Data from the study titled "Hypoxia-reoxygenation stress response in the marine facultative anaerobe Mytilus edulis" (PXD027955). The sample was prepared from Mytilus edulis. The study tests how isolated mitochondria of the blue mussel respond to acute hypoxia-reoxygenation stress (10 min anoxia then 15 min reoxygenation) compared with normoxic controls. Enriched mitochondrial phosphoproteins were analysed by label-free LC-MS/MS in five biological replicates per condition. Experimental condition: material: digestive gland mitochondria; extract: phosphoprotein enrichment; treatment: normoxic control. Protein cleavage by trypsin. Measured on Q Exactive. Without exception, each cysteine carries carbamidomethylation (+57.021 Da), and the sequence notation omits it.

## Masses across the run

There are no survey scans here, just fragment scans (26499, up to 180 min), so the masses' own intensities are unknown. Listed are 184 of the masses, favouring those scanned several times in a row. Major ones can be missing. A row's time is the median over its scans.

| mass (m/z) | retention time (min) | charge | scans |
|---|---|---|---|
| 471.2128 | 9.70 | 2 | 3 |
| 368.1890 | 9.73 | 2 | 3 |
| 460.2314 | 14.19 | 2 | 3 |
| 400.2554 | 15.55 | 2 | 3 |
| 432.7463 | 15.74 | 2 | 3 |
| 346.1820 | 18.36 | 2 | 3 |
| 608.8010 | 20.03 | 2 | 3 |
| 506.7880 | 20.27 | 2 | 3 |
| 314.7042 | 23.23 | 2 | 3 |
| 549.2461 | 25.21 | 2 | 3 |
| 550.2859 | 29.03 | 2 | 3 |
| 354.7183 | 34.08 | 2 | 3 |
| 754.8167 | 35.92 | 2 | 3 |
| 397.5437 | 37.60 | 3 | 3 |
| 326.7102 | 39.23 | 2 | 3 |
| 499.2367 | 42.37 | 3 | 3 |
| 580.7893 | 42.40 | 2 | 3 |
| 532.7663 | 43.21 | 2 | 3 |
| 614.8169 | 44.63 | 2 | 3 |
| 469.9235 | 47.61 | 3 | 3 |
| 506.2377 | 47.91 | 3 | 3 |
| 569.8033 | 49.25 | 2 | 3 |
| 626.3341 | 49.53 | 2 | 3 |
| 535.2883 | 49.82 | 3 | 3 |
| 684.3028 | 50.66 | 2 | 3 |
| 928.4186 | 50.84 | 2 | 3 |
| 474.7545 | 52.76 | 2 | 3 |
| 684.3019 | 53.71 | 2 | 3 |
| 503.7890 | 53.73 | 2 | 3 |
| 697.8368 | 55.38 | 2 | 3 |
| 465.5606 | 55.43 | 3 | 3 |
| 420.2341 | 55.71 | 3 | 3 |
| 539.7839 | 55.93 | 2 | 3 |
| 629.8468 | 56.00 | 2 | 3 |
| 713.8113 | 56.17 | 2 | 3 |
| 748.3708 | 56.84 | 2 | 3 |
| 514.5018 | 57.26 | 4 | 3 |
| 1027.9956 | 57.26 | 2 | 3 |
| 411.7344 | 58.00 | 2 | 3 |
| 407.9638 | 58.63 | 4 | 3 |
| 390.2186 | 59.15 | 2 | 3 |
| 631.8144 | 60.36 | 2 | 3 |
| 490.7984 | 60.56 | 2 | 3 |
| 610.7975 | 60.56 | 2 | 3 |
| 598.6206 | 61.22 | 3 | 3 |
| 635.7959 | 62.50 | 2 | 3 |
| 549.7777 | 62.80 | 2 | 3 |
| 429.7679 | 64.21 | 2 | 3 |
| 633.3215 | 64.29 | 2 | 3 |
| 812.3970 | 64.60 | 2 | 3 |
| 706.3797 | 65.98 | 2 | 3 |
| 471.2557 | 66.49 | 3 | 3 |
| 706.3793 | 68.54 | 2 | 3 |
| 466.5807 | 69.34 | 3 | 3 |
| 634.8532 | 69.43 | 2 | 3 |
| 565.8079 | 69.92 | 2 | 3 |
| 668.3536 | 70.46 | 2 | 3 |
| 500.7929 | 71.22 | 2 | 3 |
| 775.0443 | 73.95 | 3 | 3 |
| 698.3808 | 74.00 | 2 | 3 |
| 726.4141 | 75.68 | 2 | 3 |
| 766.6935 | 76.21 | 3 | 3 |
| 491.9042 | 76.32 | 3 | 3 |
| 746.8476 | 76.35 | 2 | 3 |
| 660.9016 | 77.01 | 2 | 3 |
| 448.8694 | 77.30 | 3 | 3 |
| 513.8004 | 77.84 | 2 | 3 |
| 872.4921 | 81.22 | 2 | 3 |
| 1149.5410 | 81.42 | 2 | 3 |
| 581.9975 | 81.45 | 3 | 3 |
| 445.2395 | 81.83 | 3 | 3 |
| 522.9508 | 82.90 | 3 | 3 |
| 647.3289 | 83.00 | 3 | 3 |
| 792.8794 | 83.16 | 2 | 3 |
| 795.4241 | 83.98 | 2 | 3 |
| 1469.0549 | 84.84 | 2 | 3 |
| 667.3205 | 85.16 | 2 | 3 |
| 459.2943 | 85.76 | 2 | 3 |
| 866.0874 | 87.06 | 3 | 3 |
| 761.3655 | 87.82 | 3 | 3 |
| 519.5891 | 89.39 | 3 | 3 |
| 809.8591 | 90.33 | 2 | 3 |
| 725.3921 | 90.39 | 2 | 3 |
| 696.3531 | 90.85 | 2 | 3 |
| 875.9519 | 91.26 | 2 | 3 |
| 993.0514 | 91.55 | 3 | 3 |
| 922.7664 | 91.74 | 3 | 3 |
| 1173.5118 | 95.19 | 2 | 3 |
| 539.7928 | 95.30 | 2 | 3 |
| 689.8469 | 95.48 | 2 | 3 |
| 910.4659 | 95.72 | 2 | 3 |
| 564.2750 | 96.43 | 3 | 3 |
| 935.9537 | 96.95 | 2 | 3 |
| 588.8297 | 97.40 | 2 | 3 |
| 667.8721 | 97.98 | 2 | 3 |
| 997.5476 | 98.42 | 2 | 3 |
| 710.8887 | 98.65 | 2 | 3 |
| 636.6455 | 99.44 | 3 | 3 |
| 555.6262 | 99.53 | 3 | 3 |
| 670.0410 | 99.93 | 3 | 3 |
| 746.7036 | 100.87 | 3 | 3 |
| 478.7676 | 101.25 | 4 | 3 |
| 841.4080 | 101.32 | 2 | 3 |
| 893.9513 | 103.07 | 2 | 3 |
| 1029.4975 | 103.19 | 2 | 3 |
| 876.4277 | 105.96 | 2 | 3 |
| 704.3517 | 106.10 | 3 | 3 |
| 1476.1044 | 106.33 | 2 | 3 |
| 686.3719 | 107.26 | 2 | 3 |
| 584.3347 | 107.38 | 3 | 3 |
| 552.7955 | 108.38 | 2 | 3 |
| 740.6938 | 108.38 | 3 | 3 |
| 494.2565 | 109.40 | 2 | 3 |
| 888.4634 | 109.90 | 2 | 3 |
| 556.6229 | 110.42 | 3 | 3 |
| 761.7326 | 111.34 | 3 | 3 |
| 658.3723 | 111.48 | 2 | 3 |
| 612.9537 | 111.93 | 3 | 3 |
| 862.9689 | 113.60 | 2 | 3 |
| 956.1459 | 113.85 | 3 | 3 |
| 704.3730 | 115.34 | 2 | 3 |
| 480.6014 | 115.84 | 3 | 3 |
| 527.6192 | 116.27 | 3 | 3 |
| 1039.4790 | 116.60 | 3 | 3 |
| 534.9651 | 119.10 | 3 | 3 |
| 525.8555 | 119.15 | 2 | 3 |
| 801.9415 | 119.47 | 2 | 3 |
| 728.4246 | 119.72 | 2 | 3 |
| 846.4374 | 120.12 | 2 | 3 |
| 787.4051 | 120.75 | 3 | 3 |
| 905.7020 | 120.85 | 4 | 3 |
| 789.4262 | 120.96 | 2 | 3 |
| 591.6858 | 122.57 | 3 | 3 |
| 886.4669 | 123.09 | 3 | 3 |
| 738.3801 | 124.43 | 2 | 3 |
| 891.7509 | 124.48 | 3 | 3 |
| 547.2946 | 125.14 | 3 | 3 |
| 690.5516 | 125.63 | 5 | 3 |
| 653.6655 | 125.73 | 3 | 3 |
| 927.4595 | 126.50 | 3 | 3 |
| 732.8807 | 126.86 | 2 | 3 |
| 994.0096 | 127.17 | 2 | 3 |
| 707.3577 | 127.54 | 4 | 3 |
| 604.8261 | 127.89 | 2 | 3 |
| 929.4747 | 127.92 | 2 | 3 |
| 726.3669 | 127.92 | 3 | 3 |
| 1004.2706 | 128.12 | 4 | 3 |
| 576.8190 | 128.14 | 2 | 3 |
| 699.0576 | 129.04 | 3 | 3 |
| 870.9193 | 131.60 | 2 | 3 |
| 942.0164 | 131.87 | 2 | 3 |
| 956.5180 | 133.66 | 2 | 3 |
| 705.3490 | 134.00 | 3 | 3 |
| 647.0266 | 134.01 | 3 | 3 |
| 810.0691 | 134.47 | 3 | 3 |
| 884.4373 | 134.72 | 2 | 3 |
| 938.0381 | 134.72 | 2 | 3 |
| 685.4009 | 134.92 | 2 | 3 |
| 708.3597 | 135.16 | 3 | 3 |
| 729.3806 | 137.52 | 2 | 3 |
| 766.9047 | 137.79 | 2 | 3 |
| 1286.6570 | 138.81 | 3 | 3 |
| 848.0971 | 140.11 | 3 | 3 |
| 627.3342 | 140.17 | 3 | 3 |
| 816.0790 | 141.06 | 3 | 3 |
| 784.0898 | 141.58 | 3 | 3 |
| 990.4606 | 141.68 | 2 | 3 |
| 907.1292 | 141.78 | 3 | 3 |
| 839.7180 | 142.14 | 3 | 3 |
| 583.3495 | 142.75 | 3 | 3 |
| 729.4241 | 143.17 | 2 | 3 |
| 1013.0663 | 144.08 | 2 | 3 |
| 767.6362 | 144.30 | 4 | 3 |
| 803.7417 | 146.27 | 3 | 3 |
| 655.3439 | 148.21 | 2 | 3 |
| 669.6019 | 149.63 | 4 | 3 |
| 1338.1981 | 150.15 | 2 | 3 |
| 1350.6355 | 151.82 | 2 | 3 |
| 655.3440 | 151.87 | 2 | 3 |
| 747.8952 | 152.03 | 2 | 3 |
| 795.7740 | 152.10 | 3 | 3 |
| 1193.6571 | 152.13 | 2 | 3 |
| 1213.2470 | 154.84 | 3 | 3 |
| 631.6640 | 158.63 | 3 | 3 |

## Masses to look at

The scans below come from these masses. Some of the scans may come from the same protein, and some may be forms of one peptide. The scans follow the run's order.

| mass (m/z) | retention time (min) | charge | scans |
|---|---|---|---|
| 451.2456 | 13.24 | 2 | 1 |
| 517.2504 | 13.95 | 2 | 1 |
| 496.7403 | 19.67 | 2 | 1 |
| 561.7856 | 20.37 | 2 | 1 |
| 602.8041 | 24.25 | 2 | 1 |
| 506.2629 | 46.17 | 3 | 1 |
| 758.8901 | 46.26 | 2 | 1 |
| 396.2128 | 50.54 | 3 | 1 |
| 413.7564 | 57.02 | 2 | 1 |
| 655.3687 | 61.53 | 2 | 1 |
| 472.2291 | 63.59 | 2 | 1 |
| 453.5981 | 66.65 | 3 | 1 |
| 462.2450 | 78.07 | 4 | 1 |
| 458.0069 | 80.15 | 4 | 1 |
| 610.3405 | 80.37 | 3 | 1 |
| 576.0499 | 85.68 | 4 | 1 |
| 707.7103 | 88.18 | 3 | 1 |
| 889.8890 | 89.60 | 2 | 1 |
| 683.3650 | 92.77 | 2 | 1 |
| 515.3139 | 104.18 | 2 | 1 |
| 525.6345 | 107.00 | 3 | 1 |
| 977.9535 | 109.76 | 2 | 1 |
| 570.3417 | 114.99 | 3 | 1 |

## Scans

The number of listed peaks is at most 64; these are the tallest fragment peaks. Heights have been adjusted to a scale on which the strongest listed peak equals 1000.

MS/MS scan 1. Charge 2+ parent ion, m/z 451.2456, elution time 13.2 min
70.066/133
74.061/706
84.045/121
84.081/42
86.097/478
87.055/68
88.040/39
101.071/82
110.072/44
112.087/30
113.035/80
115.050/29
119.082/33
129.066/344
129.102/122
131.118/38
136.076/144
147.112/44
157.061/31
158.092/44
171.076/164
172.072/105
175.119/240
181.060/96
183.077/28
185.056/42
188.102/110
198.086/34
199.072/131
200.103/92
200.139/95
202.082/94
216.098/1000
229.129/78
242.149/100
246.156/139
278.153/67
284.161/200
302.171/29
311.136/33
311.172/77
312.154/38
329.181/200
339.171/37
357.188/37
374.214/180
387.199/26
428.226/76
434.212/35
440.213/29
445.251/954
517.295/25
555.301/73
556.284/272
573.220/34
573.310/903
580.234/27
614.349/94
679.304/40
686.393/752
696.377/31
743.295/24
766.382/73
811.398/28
First choice: TNLQAQAR
How sure: 99%
Protein: GST (MEDL_23377, A0A8S3RSB2)
Matched peaks: 216.098 = b2, 445.251 = y4, 573.310 = y5, 686.393 = y6, 74.061 = a1, 86.097 = immonium L/I, 556.284 = y5-NH3, 175.119 = y1, 329.181 = b3, 374.214 = y3, 246.156 = y2, 199.072 = b2-NH3, 84.045 = immonium Q-NH3, 188.102 = a2, 242.149 = int LQ, 200.103 = int QA, 101.071 = immonium Q, 229.129 = y2-NH3, 311.172 = b3-H2O, 428.226 = y4-NH3, 87.055 = immonium N, 158.092 = y1-NH3, 312.154 = b3-NH3, 357.188 = y3-NH3, 198.086 = b2-H2O, 112.087 = immonium R-NH3, 440.213 = b4-NH3

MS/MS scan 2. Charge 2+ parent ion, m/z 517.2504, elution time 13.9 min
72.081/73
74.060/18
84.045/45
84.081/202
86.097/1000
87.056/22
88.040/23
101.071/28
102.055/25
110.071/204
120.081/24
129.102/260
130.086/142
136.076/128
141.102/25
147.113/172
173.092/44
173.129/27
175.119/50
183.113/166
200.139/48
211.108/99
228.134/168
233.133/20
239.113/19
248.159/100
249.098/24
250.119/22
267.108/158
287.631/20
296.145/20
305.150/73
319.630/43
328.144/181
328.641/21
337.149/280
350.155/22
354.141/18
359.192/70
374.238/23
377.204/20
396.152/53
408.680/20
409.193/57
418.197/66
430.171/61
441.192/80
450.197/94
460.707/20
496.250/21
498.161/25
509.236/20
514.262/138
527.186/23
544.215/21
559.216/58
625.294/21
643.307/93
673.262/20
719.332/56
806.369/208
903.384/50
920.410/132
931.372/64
First choice: LNYEHETK
How sure: 99%
Protein: Uncharacterized protein (MEDL_20850, A0A8S3RHM0)
Matched peaks: 86.097 = immonium L/I, 129.102 = y1-H2O, 806.369 = y6, 110.071 = immonium H, 84.081 = immonium K-NH3, 147.113 = y1, 228.134 = b2, 267.108 = int EH, 130.086 = y1-NH3, 514.262 = y4, 920.410 = y7, 136.076 = immonium Y, 248.159 = y2, 211.108 = b2-NH3, 643.307 = y5, 359.192 = y3-H2O, 430.171 = int YEH, 559.216 = int YEHE, 396.152 = int EHE, 903.384 = y7-NH3, 200.139 = a2, 84.045 = immonium E-H2O, 102.055 = immonium E, 249.098 = int EH-H2O, 87.056 = immonium N, 625.294 = y5-H2O, 544.215 = int NYEH, 496.250 = y4-H2O, 377.204 = y3, 460.707 = y7++, 239.113 = int EH-CO, 74.060 = immonium T

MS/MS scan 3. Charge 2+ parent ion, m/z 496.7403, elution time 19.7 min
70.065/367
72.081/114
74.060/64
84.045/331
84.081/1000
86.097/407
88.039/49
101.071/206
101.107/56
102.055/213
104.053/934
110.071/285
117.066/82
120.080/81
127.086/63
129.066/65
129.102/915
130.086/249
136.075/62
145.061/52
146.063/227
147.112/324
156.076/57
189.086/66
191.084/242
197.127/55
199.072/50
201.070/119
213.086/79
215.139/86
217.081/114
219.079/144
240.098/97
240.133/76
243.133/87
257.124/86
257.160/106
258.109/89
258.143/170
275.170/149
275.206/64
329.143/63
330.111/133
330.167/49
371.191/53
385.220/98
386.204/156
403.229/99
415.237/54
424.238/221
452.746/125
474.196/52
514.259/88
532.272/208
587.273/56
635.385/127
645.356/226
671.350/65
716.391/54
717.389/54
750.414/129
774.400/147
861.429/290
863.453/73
First choice: MSEIEQQK
How sure: 99%
Protein: FusA (MEDL_41049, A0A8S3T2H5)
Matched peaks: 84.081 = immonium K-NH3, 104.053 = immonium M, 129.102 = y1-H2O, 86.097 = immonium L/I, 84.045 = immonium E-H2O, 147.112 = y1, 861.429 = y7, 130.086 = y1-NH3, 191.084 = a2, 645.356 = y5, 102.055 = immonium E, 532.272 = y4, 101.071 = immonium Q, 258.143 = y2-NH3, 386.204 = y3-NH3, 275.170 = y2, 774.400 = y6, 219.079 = b2, 330.111 = b3-H2O, 201.070 = b2-H2O, 257.160 = y2-H2O, 403.229 = y3, 385.220 = y3-H2O, 514.259 = y4-H2O, 101.107 = immonium K, 371.191 = int IEQ, 330.167 = int SEI

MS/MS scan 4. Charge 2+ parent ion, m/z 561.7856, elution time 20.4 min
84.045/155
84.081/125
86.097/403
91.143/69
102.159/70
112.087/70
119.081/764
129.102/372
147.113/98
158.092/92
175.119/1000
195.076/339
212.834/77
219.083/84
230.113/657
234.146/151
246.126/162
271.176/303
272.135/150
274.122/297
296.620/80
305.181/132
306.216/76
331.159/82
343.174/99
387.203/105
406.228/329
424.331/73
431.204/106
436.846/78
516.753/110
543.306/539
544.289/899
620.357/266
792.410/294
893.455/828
First choice: TQTGDTLTASK
How sure: 99%
Protein: FusA (MEDL_41049, A0A8S3T2H5)
Matched peaks: 893.455 = y9, 230.113 = b2, 86.097 = immonium L/I, 129.102 = y1-H2O, 406.228 = y4, 792.410 = y8, 620.357 = y6, 84.045 = immonium Q-NH3, 234.146 = y2, 305.181 = y3, 84.081 = immonium K-NH3, 147.113 = y1, 331.159 = b3

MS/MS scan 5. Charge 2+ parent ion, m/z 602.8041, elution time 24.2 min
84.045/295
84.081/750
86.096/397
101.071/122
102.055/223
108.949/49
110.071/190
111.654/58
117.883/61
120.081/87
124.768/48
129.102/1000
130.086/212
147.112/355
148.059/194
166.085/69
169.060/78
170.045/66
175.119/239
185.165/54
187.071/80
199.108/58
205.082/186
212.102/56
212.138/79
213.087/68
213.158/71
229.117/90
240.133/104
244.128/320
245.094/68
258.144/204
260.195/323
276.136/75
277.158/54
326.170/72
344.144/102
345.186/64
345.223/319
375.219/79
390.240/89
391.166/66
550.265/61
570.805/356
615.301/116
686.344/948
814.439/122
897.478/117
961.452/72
First choice: SGVM[+15.9949]KPEDGLR
How sure: 98%
Protein: EPS8 (MEDL_2299, A0A8S3PRT9)
Matched peaks: 686.344 = y6, 84.081 = immonium K-NH3, 86.096 = immonium L/I, 570.805 = p-CH4SO++, 244.128 = b3, 345.223 = y3, 84.045 = immonium E-H2O, 175.119 = y1, 102.055 = immonium E, 814.439 = y7, 897.478 = y8-CH4SO, 391.166 = b4

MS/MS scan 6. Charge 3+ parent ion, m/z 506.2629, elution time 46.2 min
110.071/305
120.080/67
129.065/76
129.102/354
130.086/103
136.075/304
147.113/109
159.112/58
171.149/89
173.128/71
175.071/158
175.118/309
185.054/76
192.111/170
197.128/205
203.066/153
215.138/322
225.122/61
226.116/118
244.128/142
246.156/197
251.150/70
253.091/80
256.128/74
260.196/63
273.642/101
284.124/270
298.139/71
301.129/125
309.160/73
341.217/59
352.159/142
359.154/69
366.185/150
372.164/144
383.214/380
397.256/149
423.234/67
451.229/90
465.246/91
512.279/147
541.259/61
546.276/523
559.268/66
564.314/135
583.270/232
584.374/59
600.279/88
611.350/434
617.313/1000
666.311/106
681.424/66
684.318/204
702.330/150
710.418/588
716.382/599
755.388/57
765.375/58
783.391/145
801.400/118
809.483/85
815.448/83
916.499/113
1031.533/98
First choice: EIDKDTVVAYHAR
How sure: 99%
Protein: Uncharacterized protein (MEDL_20850, A0A8S3RHM0)
Matched peaks: 617.313 = y5, 716.382 = y6, 546.276 = y4, 383.214 = y3, 215.138 = a2, 175.118 = y1, 110.071 = immonium H, 136.075 = immonium Y, 583.270 = b5-H2O, 684.318 = b6-H2O, 246.156 = y2, 192.111 = y3++, 366.185 = y3-NH3, 702.330 = b6, 783.391 = b7-H2O, 372.164 = int AYH, 244.128 = int DK, 301.129 = int YH, 801.400 = b7, 916.499 = y8, 273.642 = y4++, 1031.533 = y9, 815.448 = y7, 309.160 = y5++, 359.154 = int DKD, 559.268 = b10-NH3++, 225.122 = b2-H2O

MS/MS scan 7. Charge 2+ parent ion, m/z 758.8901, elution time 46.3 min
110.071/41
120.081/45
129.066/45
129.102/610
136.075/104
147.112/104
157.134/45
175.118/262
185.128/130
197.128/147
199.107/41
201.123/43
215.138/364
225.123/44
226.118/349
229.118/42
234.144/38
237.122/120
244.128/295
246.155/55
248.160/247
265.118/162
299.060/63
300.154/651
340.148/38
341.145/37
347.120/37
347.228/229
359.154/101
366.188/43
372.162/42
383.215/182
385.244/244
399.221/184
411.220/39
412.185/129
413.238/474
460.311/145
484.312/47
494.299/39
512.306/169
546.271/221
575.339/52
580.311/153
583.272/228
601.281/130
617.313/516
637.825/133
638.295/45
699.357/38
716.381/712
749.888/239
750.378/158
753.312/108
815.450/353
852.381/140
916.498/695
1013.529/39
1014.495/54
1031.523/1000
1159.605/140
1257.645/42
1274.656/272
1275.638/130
Same neutral mass as scan 6, at another charge and at about the same time. Recurring here: that scan's y2, y3, y4, y5, y6, y7, y8 and y9.
First choice: EIDKDTVVAYHAR
How sure: 99%
Protein: Uncharacterized protein (MEDL_20850, A0A8S3RHM0)
Matched peaks: 1031.523 = y9, 716.381 = y6, 916.498 = y8, 617.313 = y5, 215.138 = a2, 815.450 = y7, 244.128 = int DK, 175.118 = y1, 749.888 = p-H2O++, 583.272 = b5-H2O, 546.271 = y4, 383.215 = y3, 750.378 = p-NH3++, 580.311 = y10++, 637.825 = y11++, 601.281 = b5, 136.075 = immonium Y, 359.154 = int DKD, 246.155 = y2, 1014.495 = y9-NH3, 225.123 = b2-H2O, 201.123 = int TV, 366.188 = y3-NH3, 229.118 = int ID, 372.162 = int AYH, 110.071 = immonium H, 340.148 = b3-H2O, 699.357 = y6-NH3

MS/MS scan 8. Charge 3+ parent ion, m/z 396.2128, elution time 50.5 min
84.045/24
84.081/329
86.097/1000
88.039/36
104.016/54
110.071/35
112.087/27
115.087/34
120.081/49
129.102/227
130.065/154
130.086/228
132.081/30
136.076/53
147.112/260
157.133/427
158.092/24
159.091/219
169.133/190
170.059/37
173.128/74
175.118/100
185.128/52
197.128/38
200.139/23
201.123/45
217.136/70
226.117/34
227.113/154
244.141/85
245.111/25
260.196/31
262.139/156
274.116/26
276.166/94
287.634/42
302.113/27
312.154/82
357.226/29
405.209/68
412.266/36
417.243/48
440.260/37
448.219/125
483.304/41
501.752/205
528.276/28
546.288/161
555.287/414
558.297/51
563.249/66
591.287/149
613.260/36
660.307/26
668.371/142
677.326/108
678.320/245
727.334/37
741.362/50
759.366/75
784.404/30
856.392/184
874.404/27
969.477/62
First choice: ALSRPVDWDK
How sure: 99%
Protein: GST (MEDL_23377, A0A8S3RSB2)
Matched peaks: 86.097 = immonium L/I, 157.133 = a2, 84.081 = immonium K-NH3, 147.112 = y1, 130.086 = y1-NH3, 129.102 = y1-H2O, 159.091 = immonium W, 501.752 = y8++, 169.133 = int PV-CO, 262.139 = y2, 448.219 = y3, 244.141 = int SR, 312.154 = int PVD, 759.366 = y6, 173.128 = int LS-CO, 563.249 = y4, 185.128 = b2, 558.297 = y9++, 741.362 = y6-H2O, 201.123 = int LS, 197.128 = int PV, 440.260 = int SRPV, 613.260 = int PVDWD, 88.039 = immonium D, 357.226 = int LSR, 302.113 = int DW, 112.087 = immonium R-NH3, 274.116 = int DW-CO, 245.111 = y2-NH3

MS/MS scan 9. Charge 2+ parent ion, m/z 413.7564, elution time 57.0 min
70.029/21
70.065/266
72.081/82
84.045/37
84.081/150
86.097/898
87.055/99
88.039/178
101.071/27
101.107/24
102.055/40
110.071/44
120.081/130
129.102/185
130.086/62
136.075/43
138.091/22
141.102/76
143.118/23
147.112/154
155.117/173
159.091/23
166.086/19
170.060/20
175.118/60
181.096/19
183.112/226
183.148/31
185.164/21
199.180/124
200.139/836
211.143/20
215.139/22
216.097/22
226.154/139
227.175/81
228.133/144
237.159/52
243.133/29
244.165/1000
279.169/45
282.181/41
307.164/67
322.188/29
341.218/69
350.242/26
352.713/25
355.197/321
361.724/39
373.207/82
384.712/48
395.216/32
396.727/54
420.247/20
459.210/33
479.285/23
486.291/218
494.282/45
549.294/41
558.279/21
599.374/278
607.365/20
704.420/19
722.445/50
First choice: NLLIEPK
How sure: 98%
Protein: GST (MEDL_23377, A0A8S3RSB2)
Matched peaks: 244.165 = y2, 86.097 = immonium L/I, 200.139 = a2, 355.197 = y3-H2O, 599.374 = y5, 70.065 = immonium P, 486.291 = y4, 129.102 = y1-H2O, 147.112 = y1, 84.081 = immonium K-NH3, 228.133 = b2, 226.154 = y2-H2O, 199.180 = int LL-CO, 87.055 = a1, 373.207 = y3, 227.175 = int LL, 341.218 = b3, 130.086 = y1-NH3, 102.055 = immonium E, 84.045 = immonium E-H2O, 243.133 = int IE, 101.107 = immonium K, 215.139 = int IE-CO

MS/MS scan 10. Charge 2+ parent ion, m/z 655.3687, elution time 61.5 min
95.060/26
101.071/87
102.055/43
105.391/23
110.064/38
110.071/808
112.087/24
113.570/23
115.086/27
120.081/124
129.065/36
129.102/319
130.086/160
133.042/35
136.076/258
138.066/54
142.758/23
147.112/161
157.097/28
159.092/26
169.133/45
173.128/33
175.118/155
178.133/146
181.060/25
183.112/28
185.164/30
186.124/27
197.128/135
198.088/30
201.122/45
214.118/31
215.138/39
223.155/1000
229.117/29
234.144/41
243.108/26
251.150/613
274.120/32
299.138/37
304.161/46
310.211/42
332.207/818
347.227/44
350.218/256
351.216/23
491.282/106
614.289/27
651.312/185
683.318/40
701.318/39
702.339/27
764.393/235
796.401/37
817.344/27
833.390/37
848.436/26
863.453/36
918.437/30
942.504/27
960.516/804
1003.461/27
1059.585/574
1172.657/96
First choice: HIVPVLCGSSLK
How sure: 99%
Protein: FusA (MEDL_41049, A0A8S3T2H5)
Matched peaks: 223.155 = a2, 332.207 = b3-H2O, 110.071 = immonium H, 960.516 = y9, 251.150 = b2, 1059.585 = y10, 129.102 = y1-H2O, 350.218 = b3, 764.393 = y7, 651.312 = y6, 147.112 = y1, 130.086 = y1-NH3, 197.128 = int VP, 491.282 = y5, 1172.657 = y11, 201.122 = int SL, 169.133 = int VP-CO, 347.227 = y3, 310.211 = int IVP, 133.042 = immonium C(cam), 173.128 = int SL-CO, 274.120 = int LC, 183.112 = int SL-H2O, 942.504 = y9-H2O

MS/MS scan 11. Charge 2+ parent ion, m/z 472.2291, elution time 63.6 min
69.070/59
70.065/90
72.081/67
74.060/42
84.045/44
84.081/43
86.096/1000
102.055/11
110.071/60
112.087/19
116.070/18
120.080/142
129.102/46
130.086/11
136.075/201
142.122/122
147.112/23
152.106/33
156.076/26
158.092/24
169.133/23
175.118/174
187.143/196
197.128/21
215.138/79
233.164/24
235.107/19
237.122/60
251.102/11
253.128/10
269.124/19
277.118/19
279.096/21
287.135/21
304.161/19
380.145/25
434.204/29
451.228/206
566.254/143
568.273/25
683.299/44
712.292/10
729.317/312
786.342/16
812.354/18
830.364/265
First choice: ITYDFER
How sure: 99%
Protein: FusA (MEDL_41049, A0A8S3T2H5)
Matched peaks: 86.096 = immonium L/I, 729.317 = y5, 830.364 = y6, 451.228 = y3, 136.075 = immonium Y, 187.143 = a2, 175.118 = y1, 566.254 = y4, 120.080 = immonium F, 215.138 = b2, 84.045 = immonium E-H2O, 74.060 = immonium T, 434.204 = y3-NH3, 380.145 = int TYD, 158.092 = y1-NH3, 197.128 = b2-H2O, 279.096 = int YD, 287.135 = y2-NH3, 112.087 = immonium R-NH3, 304.161 = y2, 277.118 = int FE, 812.354 = y6-H2O, 102.055 = immonium E, 251.102 = int YD-CO, 712.292 = y5-NH3

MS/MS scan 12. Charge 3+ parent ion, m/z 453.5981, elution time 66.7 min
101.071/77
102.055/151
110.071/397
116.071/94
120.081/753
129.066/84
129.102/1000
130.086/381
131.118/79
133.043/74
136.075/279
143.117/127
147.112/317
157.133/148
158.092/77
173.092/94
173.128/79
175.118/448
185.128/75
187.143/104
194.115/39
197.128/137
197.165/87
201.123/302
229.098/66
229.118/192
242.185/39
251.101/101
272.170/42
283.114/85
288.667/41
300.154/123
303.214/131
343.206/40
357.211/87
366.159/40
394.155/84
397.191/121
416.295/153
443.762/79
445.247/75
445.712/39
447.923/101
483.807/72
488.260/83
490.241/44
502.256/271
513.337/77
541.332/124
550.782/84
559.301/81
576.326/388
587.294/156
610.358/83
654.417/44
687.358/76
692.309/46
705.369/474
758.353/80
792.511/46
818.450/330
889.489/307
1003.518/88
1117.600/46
First choice: KLDLALECLKR
How sure: 99%
Protein: FusA (MEDL_41049, A0A8S3T2H5)
Matched peaks: 705.369 = y5, 175.118 = y1, 576.326 = y4, 818.450 = y6, 889.489 = y7, 416.295 = y3, 102.055 = immonium E, 303.214 = y2, 541.332 = b5, 300.154 = int DLA, 447.923 = p-NH3+++, 357.211 = b3, 559.301 = y9++, 158.092 = y1-NH3, 513.337 = a5, 687.358 = y5-H2O, 445.247 = y7++, 133.043 = immonium C(cam), 1117.600 = y9, 654.417 = b6, 288.667 = y4++, 242.185 = b2

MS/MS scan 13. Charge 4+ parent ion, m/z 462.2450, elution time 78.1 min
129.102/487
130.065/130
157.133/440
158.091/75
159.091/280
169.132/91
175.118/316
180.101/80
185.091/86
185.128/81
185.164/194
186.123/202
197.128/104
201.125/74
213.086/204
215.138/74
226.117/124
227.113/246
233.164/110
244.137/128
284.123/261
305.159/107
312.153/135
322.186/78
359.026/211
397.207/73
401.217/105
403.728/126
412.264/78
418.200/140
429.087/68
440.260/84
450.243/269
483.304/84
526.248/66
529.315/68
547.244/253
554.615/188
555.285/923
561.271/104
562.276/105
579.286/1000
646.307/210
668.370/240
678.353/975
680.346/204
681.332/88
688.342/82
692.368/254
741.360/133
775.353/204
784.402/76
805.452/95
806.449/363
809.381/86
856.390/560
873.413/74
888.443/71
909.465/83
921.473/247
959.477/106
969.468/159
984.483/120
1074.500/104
Relative to scan 8, this peptide measures about 659.33 Da heavier. Recurring here: scan 8's b2. Moved by the same mass: that scan's y1 to 806.449 (y6 here), y2 to 921.473 (y7 here).
First choice: ALSRPVDWDKVEQFR
How sure: 99%
Protein: GST (MEDL_23377, A0A8S3RSB2)
Matched peaks: 579.286 = y4, 678.353 = y5, 157.133 = a2, 806.449 = y6, 175.118 = y1, 159.091 = immonium W, 450.243 = y3, 921.473 = y7, 554.615 = y13+++, 312.153 = int PVD, 403.728 = y6++, 305.159 = y2-NH3, 561.271 = y4-H2O, 440.260 = int SRPV, 185.128 = b2, 322.186 = y2, 158.091 = y1-NH3

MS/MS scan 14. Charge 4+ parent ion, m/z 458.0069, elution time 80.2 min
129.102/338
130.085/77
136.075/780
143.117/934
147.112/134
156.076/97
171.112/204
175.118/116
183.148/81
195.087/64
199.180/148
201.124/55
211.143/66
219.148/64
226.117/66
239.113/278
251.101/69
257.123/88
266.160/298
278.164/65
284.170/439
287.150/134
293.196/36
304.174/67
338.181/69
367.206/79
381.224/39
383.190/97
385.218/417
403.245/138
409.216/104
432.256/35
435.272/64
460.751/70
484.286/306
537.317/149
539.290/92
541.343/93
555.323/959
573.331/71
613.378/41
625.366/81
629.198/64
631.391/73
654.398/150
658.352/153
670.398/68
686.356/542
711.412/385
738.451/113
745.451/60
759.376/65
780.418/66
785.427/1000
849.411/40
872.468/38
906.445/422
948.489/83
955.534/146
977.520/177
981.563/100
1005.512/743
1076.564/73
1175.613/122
First choice: GLVFRPIGDYGVAVTHK
How sure: 99%
Protein: Uncharacterized protein (MEDL_20850, A0A8S3RHM0)
Matched peaks: 555.323 = y5, 143.117 = a2, 136.075 = immonium Y, 284.170 = y2, 385.218 = y3, 711.412 = y7, 129.102 = y1-H2O, 484.286 = y4, 266.160 = y2-H2O, 239.113 = int TH, 171.112 = b2, 537.317 = y5-H2O, 955.534 = b9, 403.245 = int VFR, 147.112 = y1, 1175.613 = b11, 409.216 = int AVTH, 383.190 = int PIGD, 183.148 = int PI-CO, 367.206 = y3-H2O, 130.085 = y1-NH3, 338.181 = int VTH, 670.398 = b6, 304.174 = int FR, 211.143 = int PI, 780.418 = y14++, 278.164 = y5++, 201.124 = int VT

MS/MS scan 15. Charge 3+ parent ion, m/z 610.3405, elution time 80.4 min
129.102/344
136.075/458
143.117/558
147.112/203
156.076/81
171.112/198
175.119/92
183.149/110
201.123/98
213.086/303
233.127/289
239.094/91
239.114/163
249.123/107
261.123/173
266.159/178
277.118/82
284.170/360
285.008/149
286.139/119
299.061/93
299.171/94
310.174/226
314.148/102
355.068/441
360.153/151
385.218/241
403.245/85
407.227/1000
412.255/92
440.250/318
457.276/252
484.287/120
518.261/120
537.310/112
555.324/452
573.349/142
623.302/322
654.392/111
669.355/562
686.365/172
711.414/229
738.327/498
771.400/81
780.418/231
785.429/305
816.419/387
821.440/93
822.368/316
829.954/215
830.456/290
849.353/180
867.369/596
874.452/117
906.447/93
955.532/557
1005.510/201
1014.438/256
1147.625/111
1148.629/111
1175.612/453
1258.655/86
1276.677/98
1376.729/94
The same neutral mass as scan 14, in a different charge state and at about the same time. Recurring here: scan 14's b11, y1, y2, y3, y4, y5, y7 and y14++.
First choice: GLVFRPIGDYGVAVTHK
How sure: 99%
Protein: Uncharacterized protein (MEDL_20850, A0A8S3RHM0)
Matched peaks: 143.117 = a2, 955.532 = b9, 136.075 = immonium Y, 1175.612 = b11, 555.324 = y5, 284.170 = y2, 129.102 = y1-H2O, 830.456 = y15++ isotope, 385.218 = y3, 780.418 = y14++, 711.414 = y7, 829.954 = y15++, 147.112 = y1, 171.112 = b2, 266.159 = y2-H2O, 573.349 = b5, 484.287 = y4, 286.139 = int IGD, 537.310 = y5-H2O, 1148.629 = a11 isotope, 1147.625 = a11, 654.392 = y6, 821.440 = y15-NH3++, 403.245 = int VFR

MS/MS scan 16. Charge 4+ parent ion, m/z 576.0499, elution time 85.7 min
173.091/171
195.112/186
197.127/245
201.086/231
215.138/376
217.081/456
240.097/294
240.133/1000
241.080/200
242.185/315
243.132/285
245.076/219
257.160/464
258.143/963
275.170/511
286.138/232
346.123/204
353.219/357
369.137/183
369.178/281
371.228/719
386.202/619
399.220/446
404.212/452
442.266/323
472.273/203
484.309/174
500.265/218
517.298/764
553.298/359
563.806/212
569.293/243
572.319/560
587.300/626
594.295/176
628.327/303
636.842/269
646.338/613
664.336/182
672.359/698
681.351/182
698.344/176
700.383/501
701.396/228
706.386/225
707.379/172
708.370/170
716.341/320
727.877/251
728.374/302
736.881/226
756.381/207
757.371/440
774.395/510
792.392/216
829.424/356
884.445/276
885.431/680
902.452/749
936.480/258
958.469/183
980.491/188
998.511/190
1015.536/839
First choice: IKEITDEEAEKIQQEIEQK
How sure: 99%
Protein: Nuclear migration protein nudC (MEDL_232, A0A8S3PMK0)
Matched peaks: 258.143 = y2-NH3, 1015.536 = y8, 517.298 = y4, 902.452 = y7, 371.228 = b3, 672.359 = y11++, 885.431 = y7-NH3, 386.202 = y3-H2O, 646.338 = y5, 572.319 = y9++, 275.170 = y2, 774.395 = y6, 700.383 = b6, 257.160 = y2-H2O, 217.081 = int TD, 404.212 = y3, 757.371 = y6-NH3, 215.138 = int IT, 353.219 = b3-H2O, 829.424 = b7, 442.266 = int AEKI, 242.185 = b2, 628.327 = y5-H2O, 728.374 = y12-H2O++ isotope, 243.132 = int EI, 884.445 = y7-H2O, 636.842 = y10++, 727.877 = y12-H2O++, 197.127 = int IT-H2O, 201.086 = int EA, 736.881 = y12++, 245.076 = int DE, 500.265 = y4-NH3, 792.392 = y13-H2O++, 563.806 = y9-NH3++, 756.381 = y6-H2O, 346.123 = int TDE, 472.273 = int KEIT, 998.511 = y8-NH3, 958.469 = b8, 484.309 = b4, 173.091 = int EA-CO

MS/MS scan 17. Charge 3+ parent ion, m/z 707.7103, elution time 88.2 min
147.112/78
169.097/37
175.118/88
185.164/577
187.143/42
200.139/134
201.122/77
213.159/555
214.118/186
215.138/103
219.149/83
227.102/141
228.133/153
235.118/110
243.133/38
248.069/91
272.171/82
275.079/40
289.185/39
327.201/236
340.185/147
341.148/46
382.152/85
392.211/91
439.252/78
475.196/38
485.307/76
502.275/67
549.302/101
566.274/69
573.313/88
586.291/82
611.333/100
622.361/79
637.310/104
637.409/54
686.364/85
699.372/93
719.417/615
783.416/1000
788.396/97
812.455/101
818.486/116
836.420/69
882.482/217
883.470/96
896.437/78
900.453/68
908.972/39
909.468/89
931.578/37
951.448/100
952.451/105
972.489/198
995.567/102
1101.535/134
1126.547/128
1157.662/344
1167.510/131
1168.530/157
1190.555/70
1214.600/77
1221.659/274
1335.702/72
First choice: VLVNLSCNPELVPHM[+15.9949]LAAK
How sure: 99%
Protein: Armadillo repeat-containing domain-containing protein (MEDL_34993, A0A8S3SIK3)
Matched peaks: 783.416 = y7, 719.417 = y7-CH4SO, 185.164 = a2, 213.159 = b2, 1157.662 = y11-CH4SO, 1221.659 = y11, 327.201 = int LVN, 882.482 = y8, 214.118 = int VN, 228.133 = int NL, 340.185 = int PEL, 227.102 = int PE, 200.139 = y2-H2O, 1126.547 = b10, 818.486 = y8-CH4SO, 235.118 = int PH, 637.310 = int PHM[+15.9949]LAA, 215.138 = int EL-CO, 995.567 = y9, 549.302 = y5, 611.333 = y11++, 248.069 = int SC, 392.211 = y7++, 382.152 = int PHM[+15.9949], 686.364 = y6, 622.361 = y6-CH4SO, 896.437 = y16-H2O++, 439.252 = int PELV, 147.112 = y1, 201.122 = y2-NH3, 485.307 = y5-CH4SO, 1335.702 = y12, 566.274 = int PHM[+15.9949]LA, 900.453 = b8, 275.079 = int CN, 289.185 = y3, 475.196 = int NLSC, 243.133 = int EL

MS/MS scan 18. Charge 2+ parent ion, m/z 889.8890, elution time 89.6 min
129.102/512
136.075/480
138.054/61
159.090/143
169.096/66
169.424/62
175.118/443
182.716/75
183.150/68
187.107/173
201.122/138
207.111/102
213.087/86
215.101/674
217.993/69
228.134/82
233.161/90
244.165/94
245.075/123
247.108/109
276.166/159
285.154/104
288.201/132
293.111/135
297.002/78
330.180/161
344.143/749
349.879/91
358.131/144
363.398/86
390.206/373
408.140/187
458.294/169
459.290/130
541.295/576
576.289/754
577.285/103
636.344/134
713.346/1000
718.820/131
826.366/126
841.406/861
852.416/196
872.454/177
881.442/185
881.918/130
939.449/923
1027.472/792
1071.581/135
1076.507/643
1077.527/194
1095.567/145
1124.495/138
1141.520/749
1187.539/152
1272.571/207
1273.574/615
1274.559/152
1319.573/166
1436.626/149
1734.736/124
First choice: VDEYMNWQHWNTR
How sure: 99%
Protein: GST (MEDL_23377, A0A8S3RSB2)
Matched peaks: 713.346 = y5, 841.406 = y6, 1027.472 = y7, 576.289 = y4, 344.143 = b3, 1141.520 = y8, 215.101 = b2, 136.075 = immonium Y, 175.118 = y1, 390.206 = y3, 1272.571 = y9, 408.140 = int DEY, 187.107 = a2, 276.166 = y2, 159.090 = immonium W, 1124.495 = y8-NH3, 293.111 = int EY, 245.075 = int DE

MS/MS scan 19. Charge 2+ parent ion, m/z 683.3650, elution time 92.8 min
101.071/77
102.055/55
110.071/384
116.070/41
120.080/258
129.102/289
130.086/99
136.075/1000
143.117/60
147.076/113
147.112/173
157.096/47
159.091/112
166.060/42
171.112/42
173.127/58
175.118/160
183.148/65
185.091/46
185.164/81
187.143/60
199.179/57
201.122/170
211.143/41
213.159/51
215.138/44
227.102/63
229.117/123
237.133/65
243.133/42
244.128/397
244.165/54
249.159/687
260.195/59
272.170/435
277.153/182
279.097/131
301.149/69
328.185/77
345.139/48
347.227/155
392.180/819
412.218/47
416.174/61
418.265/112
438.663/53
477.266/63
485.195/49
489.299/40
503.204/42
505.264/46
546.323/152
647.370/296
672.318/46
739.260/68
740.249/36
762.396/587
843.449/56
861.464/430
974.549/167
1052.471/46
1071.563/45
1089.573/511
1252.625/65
First choice: LYDLVDTGAASIK
How sure: 99%
Protein: Armadillo repeat-containing domain-containing protein (MEDL_34993, A0A8S3SIK3)
Matched peaks: 136.075 = immonium Y, 392.180 = b3, 249.159 = a2, 762.396 = y8, 1089.573 = y11, 861.464 = y9, 647.370 = y7, 129.102 = y1-H2O, 277.153 = b2, 147.112 = y1, 201.122 = int SI, 974.549 = y10, 347.227 = y3, 546.323 = y6, 279.097 = int YD, 229.117 = int DL, 418.265 = y4, 130.086 = y1-NH3, 185.164 = int LV-CO, 328.185 = int DLV, 301.149 = int TGAA, 1252.625 = y12, 477.266 = a4, 260.195 = y2, 173.127 = int SI-CO, 843.449 = y9-H2O, 213.159 = int LV, 345.139 = int DTGA, 505.264 = b4, 1071.563 = y11-H2O, 489.299 = y5

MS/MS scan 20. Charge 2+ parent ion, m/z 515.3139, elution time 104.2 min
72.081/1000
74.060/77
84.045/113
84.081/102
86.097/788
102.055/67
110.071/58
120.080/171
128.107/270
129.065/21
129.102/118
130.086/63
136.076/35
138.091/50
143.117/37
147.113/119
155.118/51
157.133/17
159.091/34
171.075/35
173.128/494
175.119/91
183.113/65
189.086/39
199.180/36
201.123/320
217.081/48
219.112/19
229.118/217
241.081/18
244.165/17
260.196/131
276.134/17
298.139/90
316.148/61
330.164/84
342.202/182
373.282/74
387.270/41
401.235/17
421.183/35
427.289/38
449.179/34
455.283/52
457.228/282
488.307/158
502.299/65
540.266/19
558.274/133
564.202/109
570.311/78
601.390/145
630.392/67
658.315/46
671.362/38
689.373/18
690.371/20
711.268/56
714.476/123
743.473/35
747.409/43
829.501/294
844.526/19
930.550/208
First choice: VTDIIDIIK
How sure: 99%
Protein: FusA (MEDL_41049, A0A8S3T2H5)
Matched peaks: 72.081 = immonium V, 86.097 = immonium L/I, 173.128 = a2, 201.123 = b2, 829.501 = y7, 457.228 = int DIID, 229.118 = int DI, 930.550 = y8, 342.202 = int DII, 488.307 = y4, 601.390 = y5, 260.196 = y2, 714.476 = y6, 147.113 = y1, 129.102 = y1-H2O, 84.081 = immonium K-NH3, 298.139 = b3-H2O, 330.164 = int TDI, 74.060 = immonium T, 373.282 = y3, 183.113 = b2-H2O, 130.086 = y1-NH3, 316.148 = b3, 455.283 = int IIDI, 217.081 = int TD, 189.086 = int TD-CO

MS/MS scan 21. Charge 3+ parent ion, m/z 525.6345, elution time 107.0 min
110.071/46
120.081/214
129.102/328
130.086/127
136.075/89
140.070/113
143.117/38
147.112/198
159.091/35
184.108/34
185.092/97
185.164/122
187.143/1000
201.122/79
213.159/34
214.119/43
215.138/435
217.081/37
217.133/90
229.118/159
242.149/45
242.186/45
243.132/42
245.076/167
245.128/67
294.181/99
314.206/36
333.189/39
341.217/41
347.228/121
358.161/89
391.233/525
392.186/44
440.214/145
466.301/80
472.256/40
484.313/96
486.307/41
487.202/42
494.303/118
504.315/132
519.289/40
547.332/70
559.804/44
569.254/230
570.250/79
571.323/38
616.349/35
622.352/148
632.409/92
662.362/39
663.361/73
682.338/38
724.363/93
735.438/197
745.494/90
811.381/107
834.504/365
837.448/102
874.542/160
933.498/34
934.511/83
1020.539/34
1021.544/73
First choice: QTLDEIEIKIPFK via the M+1 peak
How sure: 98%
Protein: Nuclear migration protein nudC (MEDL_232, A0A8S3PMK0)
Matched peaks: 391.233 = y3, 129.102 = y1-H2O, 569.254 = b5-H2O, 120.081 = immonium F, 147.112 = y1, 874.542 = y7, 440.214 = b4-H2O, 504.315 = y4, 130.086 = y1-NH3, 811.381 = b7-H2O, 294.181 = y2, 484.313 = int IEIK, 632.409 = y5, 745.494 = y6, 358.161 = int LDE, 487.202 = int DEIE, 486.307 = y4-H2O, 519.289 = p-H2O+++, 682.338 = b6-H2O, 616.349 = y10++

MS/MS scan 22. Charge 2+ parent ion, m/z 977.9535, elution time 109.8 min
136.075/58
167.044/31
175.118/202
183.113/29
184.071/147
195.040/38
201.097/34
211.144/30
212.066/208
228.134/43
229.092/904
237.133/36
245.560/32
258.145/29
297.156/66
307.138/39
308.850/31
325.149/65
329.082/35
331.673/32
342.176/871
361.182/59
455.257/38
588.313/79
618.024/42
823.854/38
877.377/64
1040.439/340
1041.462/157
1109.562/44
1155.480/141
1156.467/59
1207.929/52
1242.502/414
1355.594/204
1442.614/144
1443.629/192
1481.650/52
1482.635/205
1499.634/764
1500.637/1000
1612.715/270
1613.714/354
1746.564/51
First choice: NNLIGSLSDYCENIADR via the M+1 peak
How sure: 99%
Protein: FusA (MEDL_41049, A0A8S3T2H5)
Matched peaks: 1500.637 = y13 isotope, 229.092 = b2, 342.176 = b3, 1499.634 = y13, 1242.502 = y10, 1613.714 = y14 isotope, 1040.439 = y8, 1612.715 = y14, 212.066 = b2-NH3, 1355.594 = y11, 175.118 = y1, 1443.629 = y12 isotope, 1442.614 = y12, 1155.480 = y9, 588.313 = y5, 325.149 = b3-NH3, 877.377 = y7, 361.182 = y3, 136.075 = immonium Y, 1481.650 = y13-H2O, 228.134 = int NL, 455.257 = b4, 201.097 = a2, 258.145 = int IGS

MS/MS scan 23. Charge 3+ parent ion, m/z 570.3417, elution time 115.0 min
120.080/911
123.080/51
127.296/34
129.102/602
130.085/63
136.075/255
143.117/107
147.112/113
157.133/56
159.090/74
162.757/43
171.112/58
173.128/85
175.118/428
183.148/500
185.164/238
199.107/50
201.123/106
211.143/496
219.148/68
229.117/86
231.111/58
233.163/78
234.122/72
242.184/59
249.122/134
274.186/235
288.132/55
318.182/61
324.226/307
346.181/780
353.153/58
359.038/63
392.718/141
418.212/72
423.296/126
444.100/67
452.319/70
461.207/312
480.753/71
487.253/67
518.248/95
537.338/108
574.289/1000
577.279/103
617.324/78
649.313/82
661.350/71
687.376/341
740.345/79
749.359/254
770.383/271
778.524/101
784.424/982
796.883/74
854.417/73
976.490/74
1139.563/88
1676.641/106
First choice: IKPLLVNFPILDGNR
How sure: 99%
Protein: FusA (MEDL_41049, A0A8S3T2H5)
Matched peaks: 574.289 = y5, 784.424 = y7, 120.080 = immonium F, 346.181 = y3, 183.148 = int PL-CO, 211.143 = int PL, 175.118 = y1, 687.376 = y6, 461.207 = y4, 324.226 = b6-NH3++, 392.718 = y7++, 423.296 = int PLLV, 537.338 = int PLLVN, 201.123 = int LD-CO, 778.524 = b7, 229.117 = int LD, 452.319 = b4, 242.184 = b2, 231.111 = y4++

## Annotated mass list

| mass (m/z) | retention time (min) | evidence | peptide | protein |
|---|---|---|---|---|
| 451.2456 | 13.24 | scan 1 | TNLQAQAR | GST (A0A8S3RSB2) |
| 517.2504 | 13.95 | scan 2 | LNYEHETK | Uncharacterized protein (A0A8S3RHM0) |
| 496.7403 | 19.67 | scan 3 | MSEIEQQK | FusA (A0A8S3T2H5) |
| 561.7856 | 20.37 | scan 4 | TQTGDTLTASK | FusA (A0A8S3T2H5) |
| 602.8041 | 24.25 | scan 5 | SGVM[+15.9949]KPEDGLR | EPS8 (A0A8S3PRT9) |
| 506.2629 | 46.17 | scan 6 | EIDKDTVVAYHAR | Uncharacterized protein (A0A8S3RHM0) |
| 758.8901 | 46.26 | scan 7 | EIDKDTVVAYHAR | Uncharacterized protein (A0A8S3RHM0) |
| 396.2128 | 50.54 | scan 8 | ALSRPVDWDK | GST (A0A8S3RSB2) |
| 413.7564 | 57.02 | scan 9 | NLLIEPK | GST (A0A8S3RSB2) |
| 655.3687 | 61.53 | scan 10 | HIVPVLCGSSLK | FusA (A0A8S3T2H5) |
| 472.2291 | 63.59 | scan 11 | ITYDFER | FusA (A0A8S3T2H5) |
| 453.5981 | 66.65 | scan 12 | KLDLALECLKR | FusA (A0A8S3T2H5) |
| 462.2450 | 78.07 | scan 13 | ALSRPVDWDKVEQFR | GST (A0A8S3RSB2) |
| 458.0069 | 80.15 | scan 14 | GLVFRPIGDYGVAVTHK | Uncharacterized protein (A0A8S3RHM0) |
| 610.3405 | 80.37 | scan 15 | GLVFRPIGDYGVAVTHK | Uncharacterized protein (A0A8S3RHM0) |
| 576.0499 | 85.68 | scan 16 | IKEITDEEAEKIQQEIEQK | Nuclear migration protein nudC (A0A8S3PMK0) |
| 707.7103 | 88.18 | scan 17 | VLVNLSCNPELVPHM[+15.9949]LAAK | Armadillo repeat-containing domain-containing protein (A0A8S3SIK3) |
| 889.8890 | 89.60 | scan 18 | VDEYMNWQHWNTR | GST (A0A8S3RSB2) |
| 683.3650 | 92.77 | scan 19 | LYDLVDTGAASIK | Armadillo repeat-containing domain-containing protein (A0A8S3SIK3) |
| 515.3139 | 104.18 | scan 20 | VTDIIDIIK | FusA (A0A8S3T2H5) |
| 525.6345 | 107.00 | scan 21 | QTLDEIEIKIPFK via the M+1 peak | Nuclear migration protein nudC (A0A8S3PMK0) |
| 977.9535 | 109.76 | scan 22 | NNLIGSLSDYCENIADR via the M+1 peak | FusA (A0A8S3T2H5) |
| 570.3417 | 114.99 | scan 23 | IKPLLVNFPILDGNR | FusA (A0A8S3T2H5) |

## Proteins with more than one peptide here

- Scans 1, 8, 9, 13 and 18: 5 peptides of GST (MEDL_23377, A0A8S3RSB2). These scans cover residues 59-79 and 88-109 of its 203 residues.
- Scans 2, 6, 7, 14 and 15: 3 peptides of Uncharacterized protein (MEDL_20850, A0A8S3RHM0). These scans cover residues 7-19, 110-126 and 129-136 of its 385 residues.
- Scans 3, 4, 10, 11, 12, 20, 22 and 23: 8 peptides of FusA (MEDL_41049, A0A8S3T2H5). These scans cover residues 129-152, 156-162, 191-207, 231-242, 348-358, 412-422 and 672-679 of its 688 residues.
- Scans 16 and 21: 2 peptides of Nuclear migration protein nudC (MEDL_232, A0A8S3PMK0). These scans cover residues 105-123 and 178-190 of its 333 residues.
- Scans 17 and 19: 2 peptides of Armadillo repeat-containing domain-containing protein (MEDL_34993, A0A8S3SIK3). These scans cover residues 368-380 and 386-404 of its 498 residues.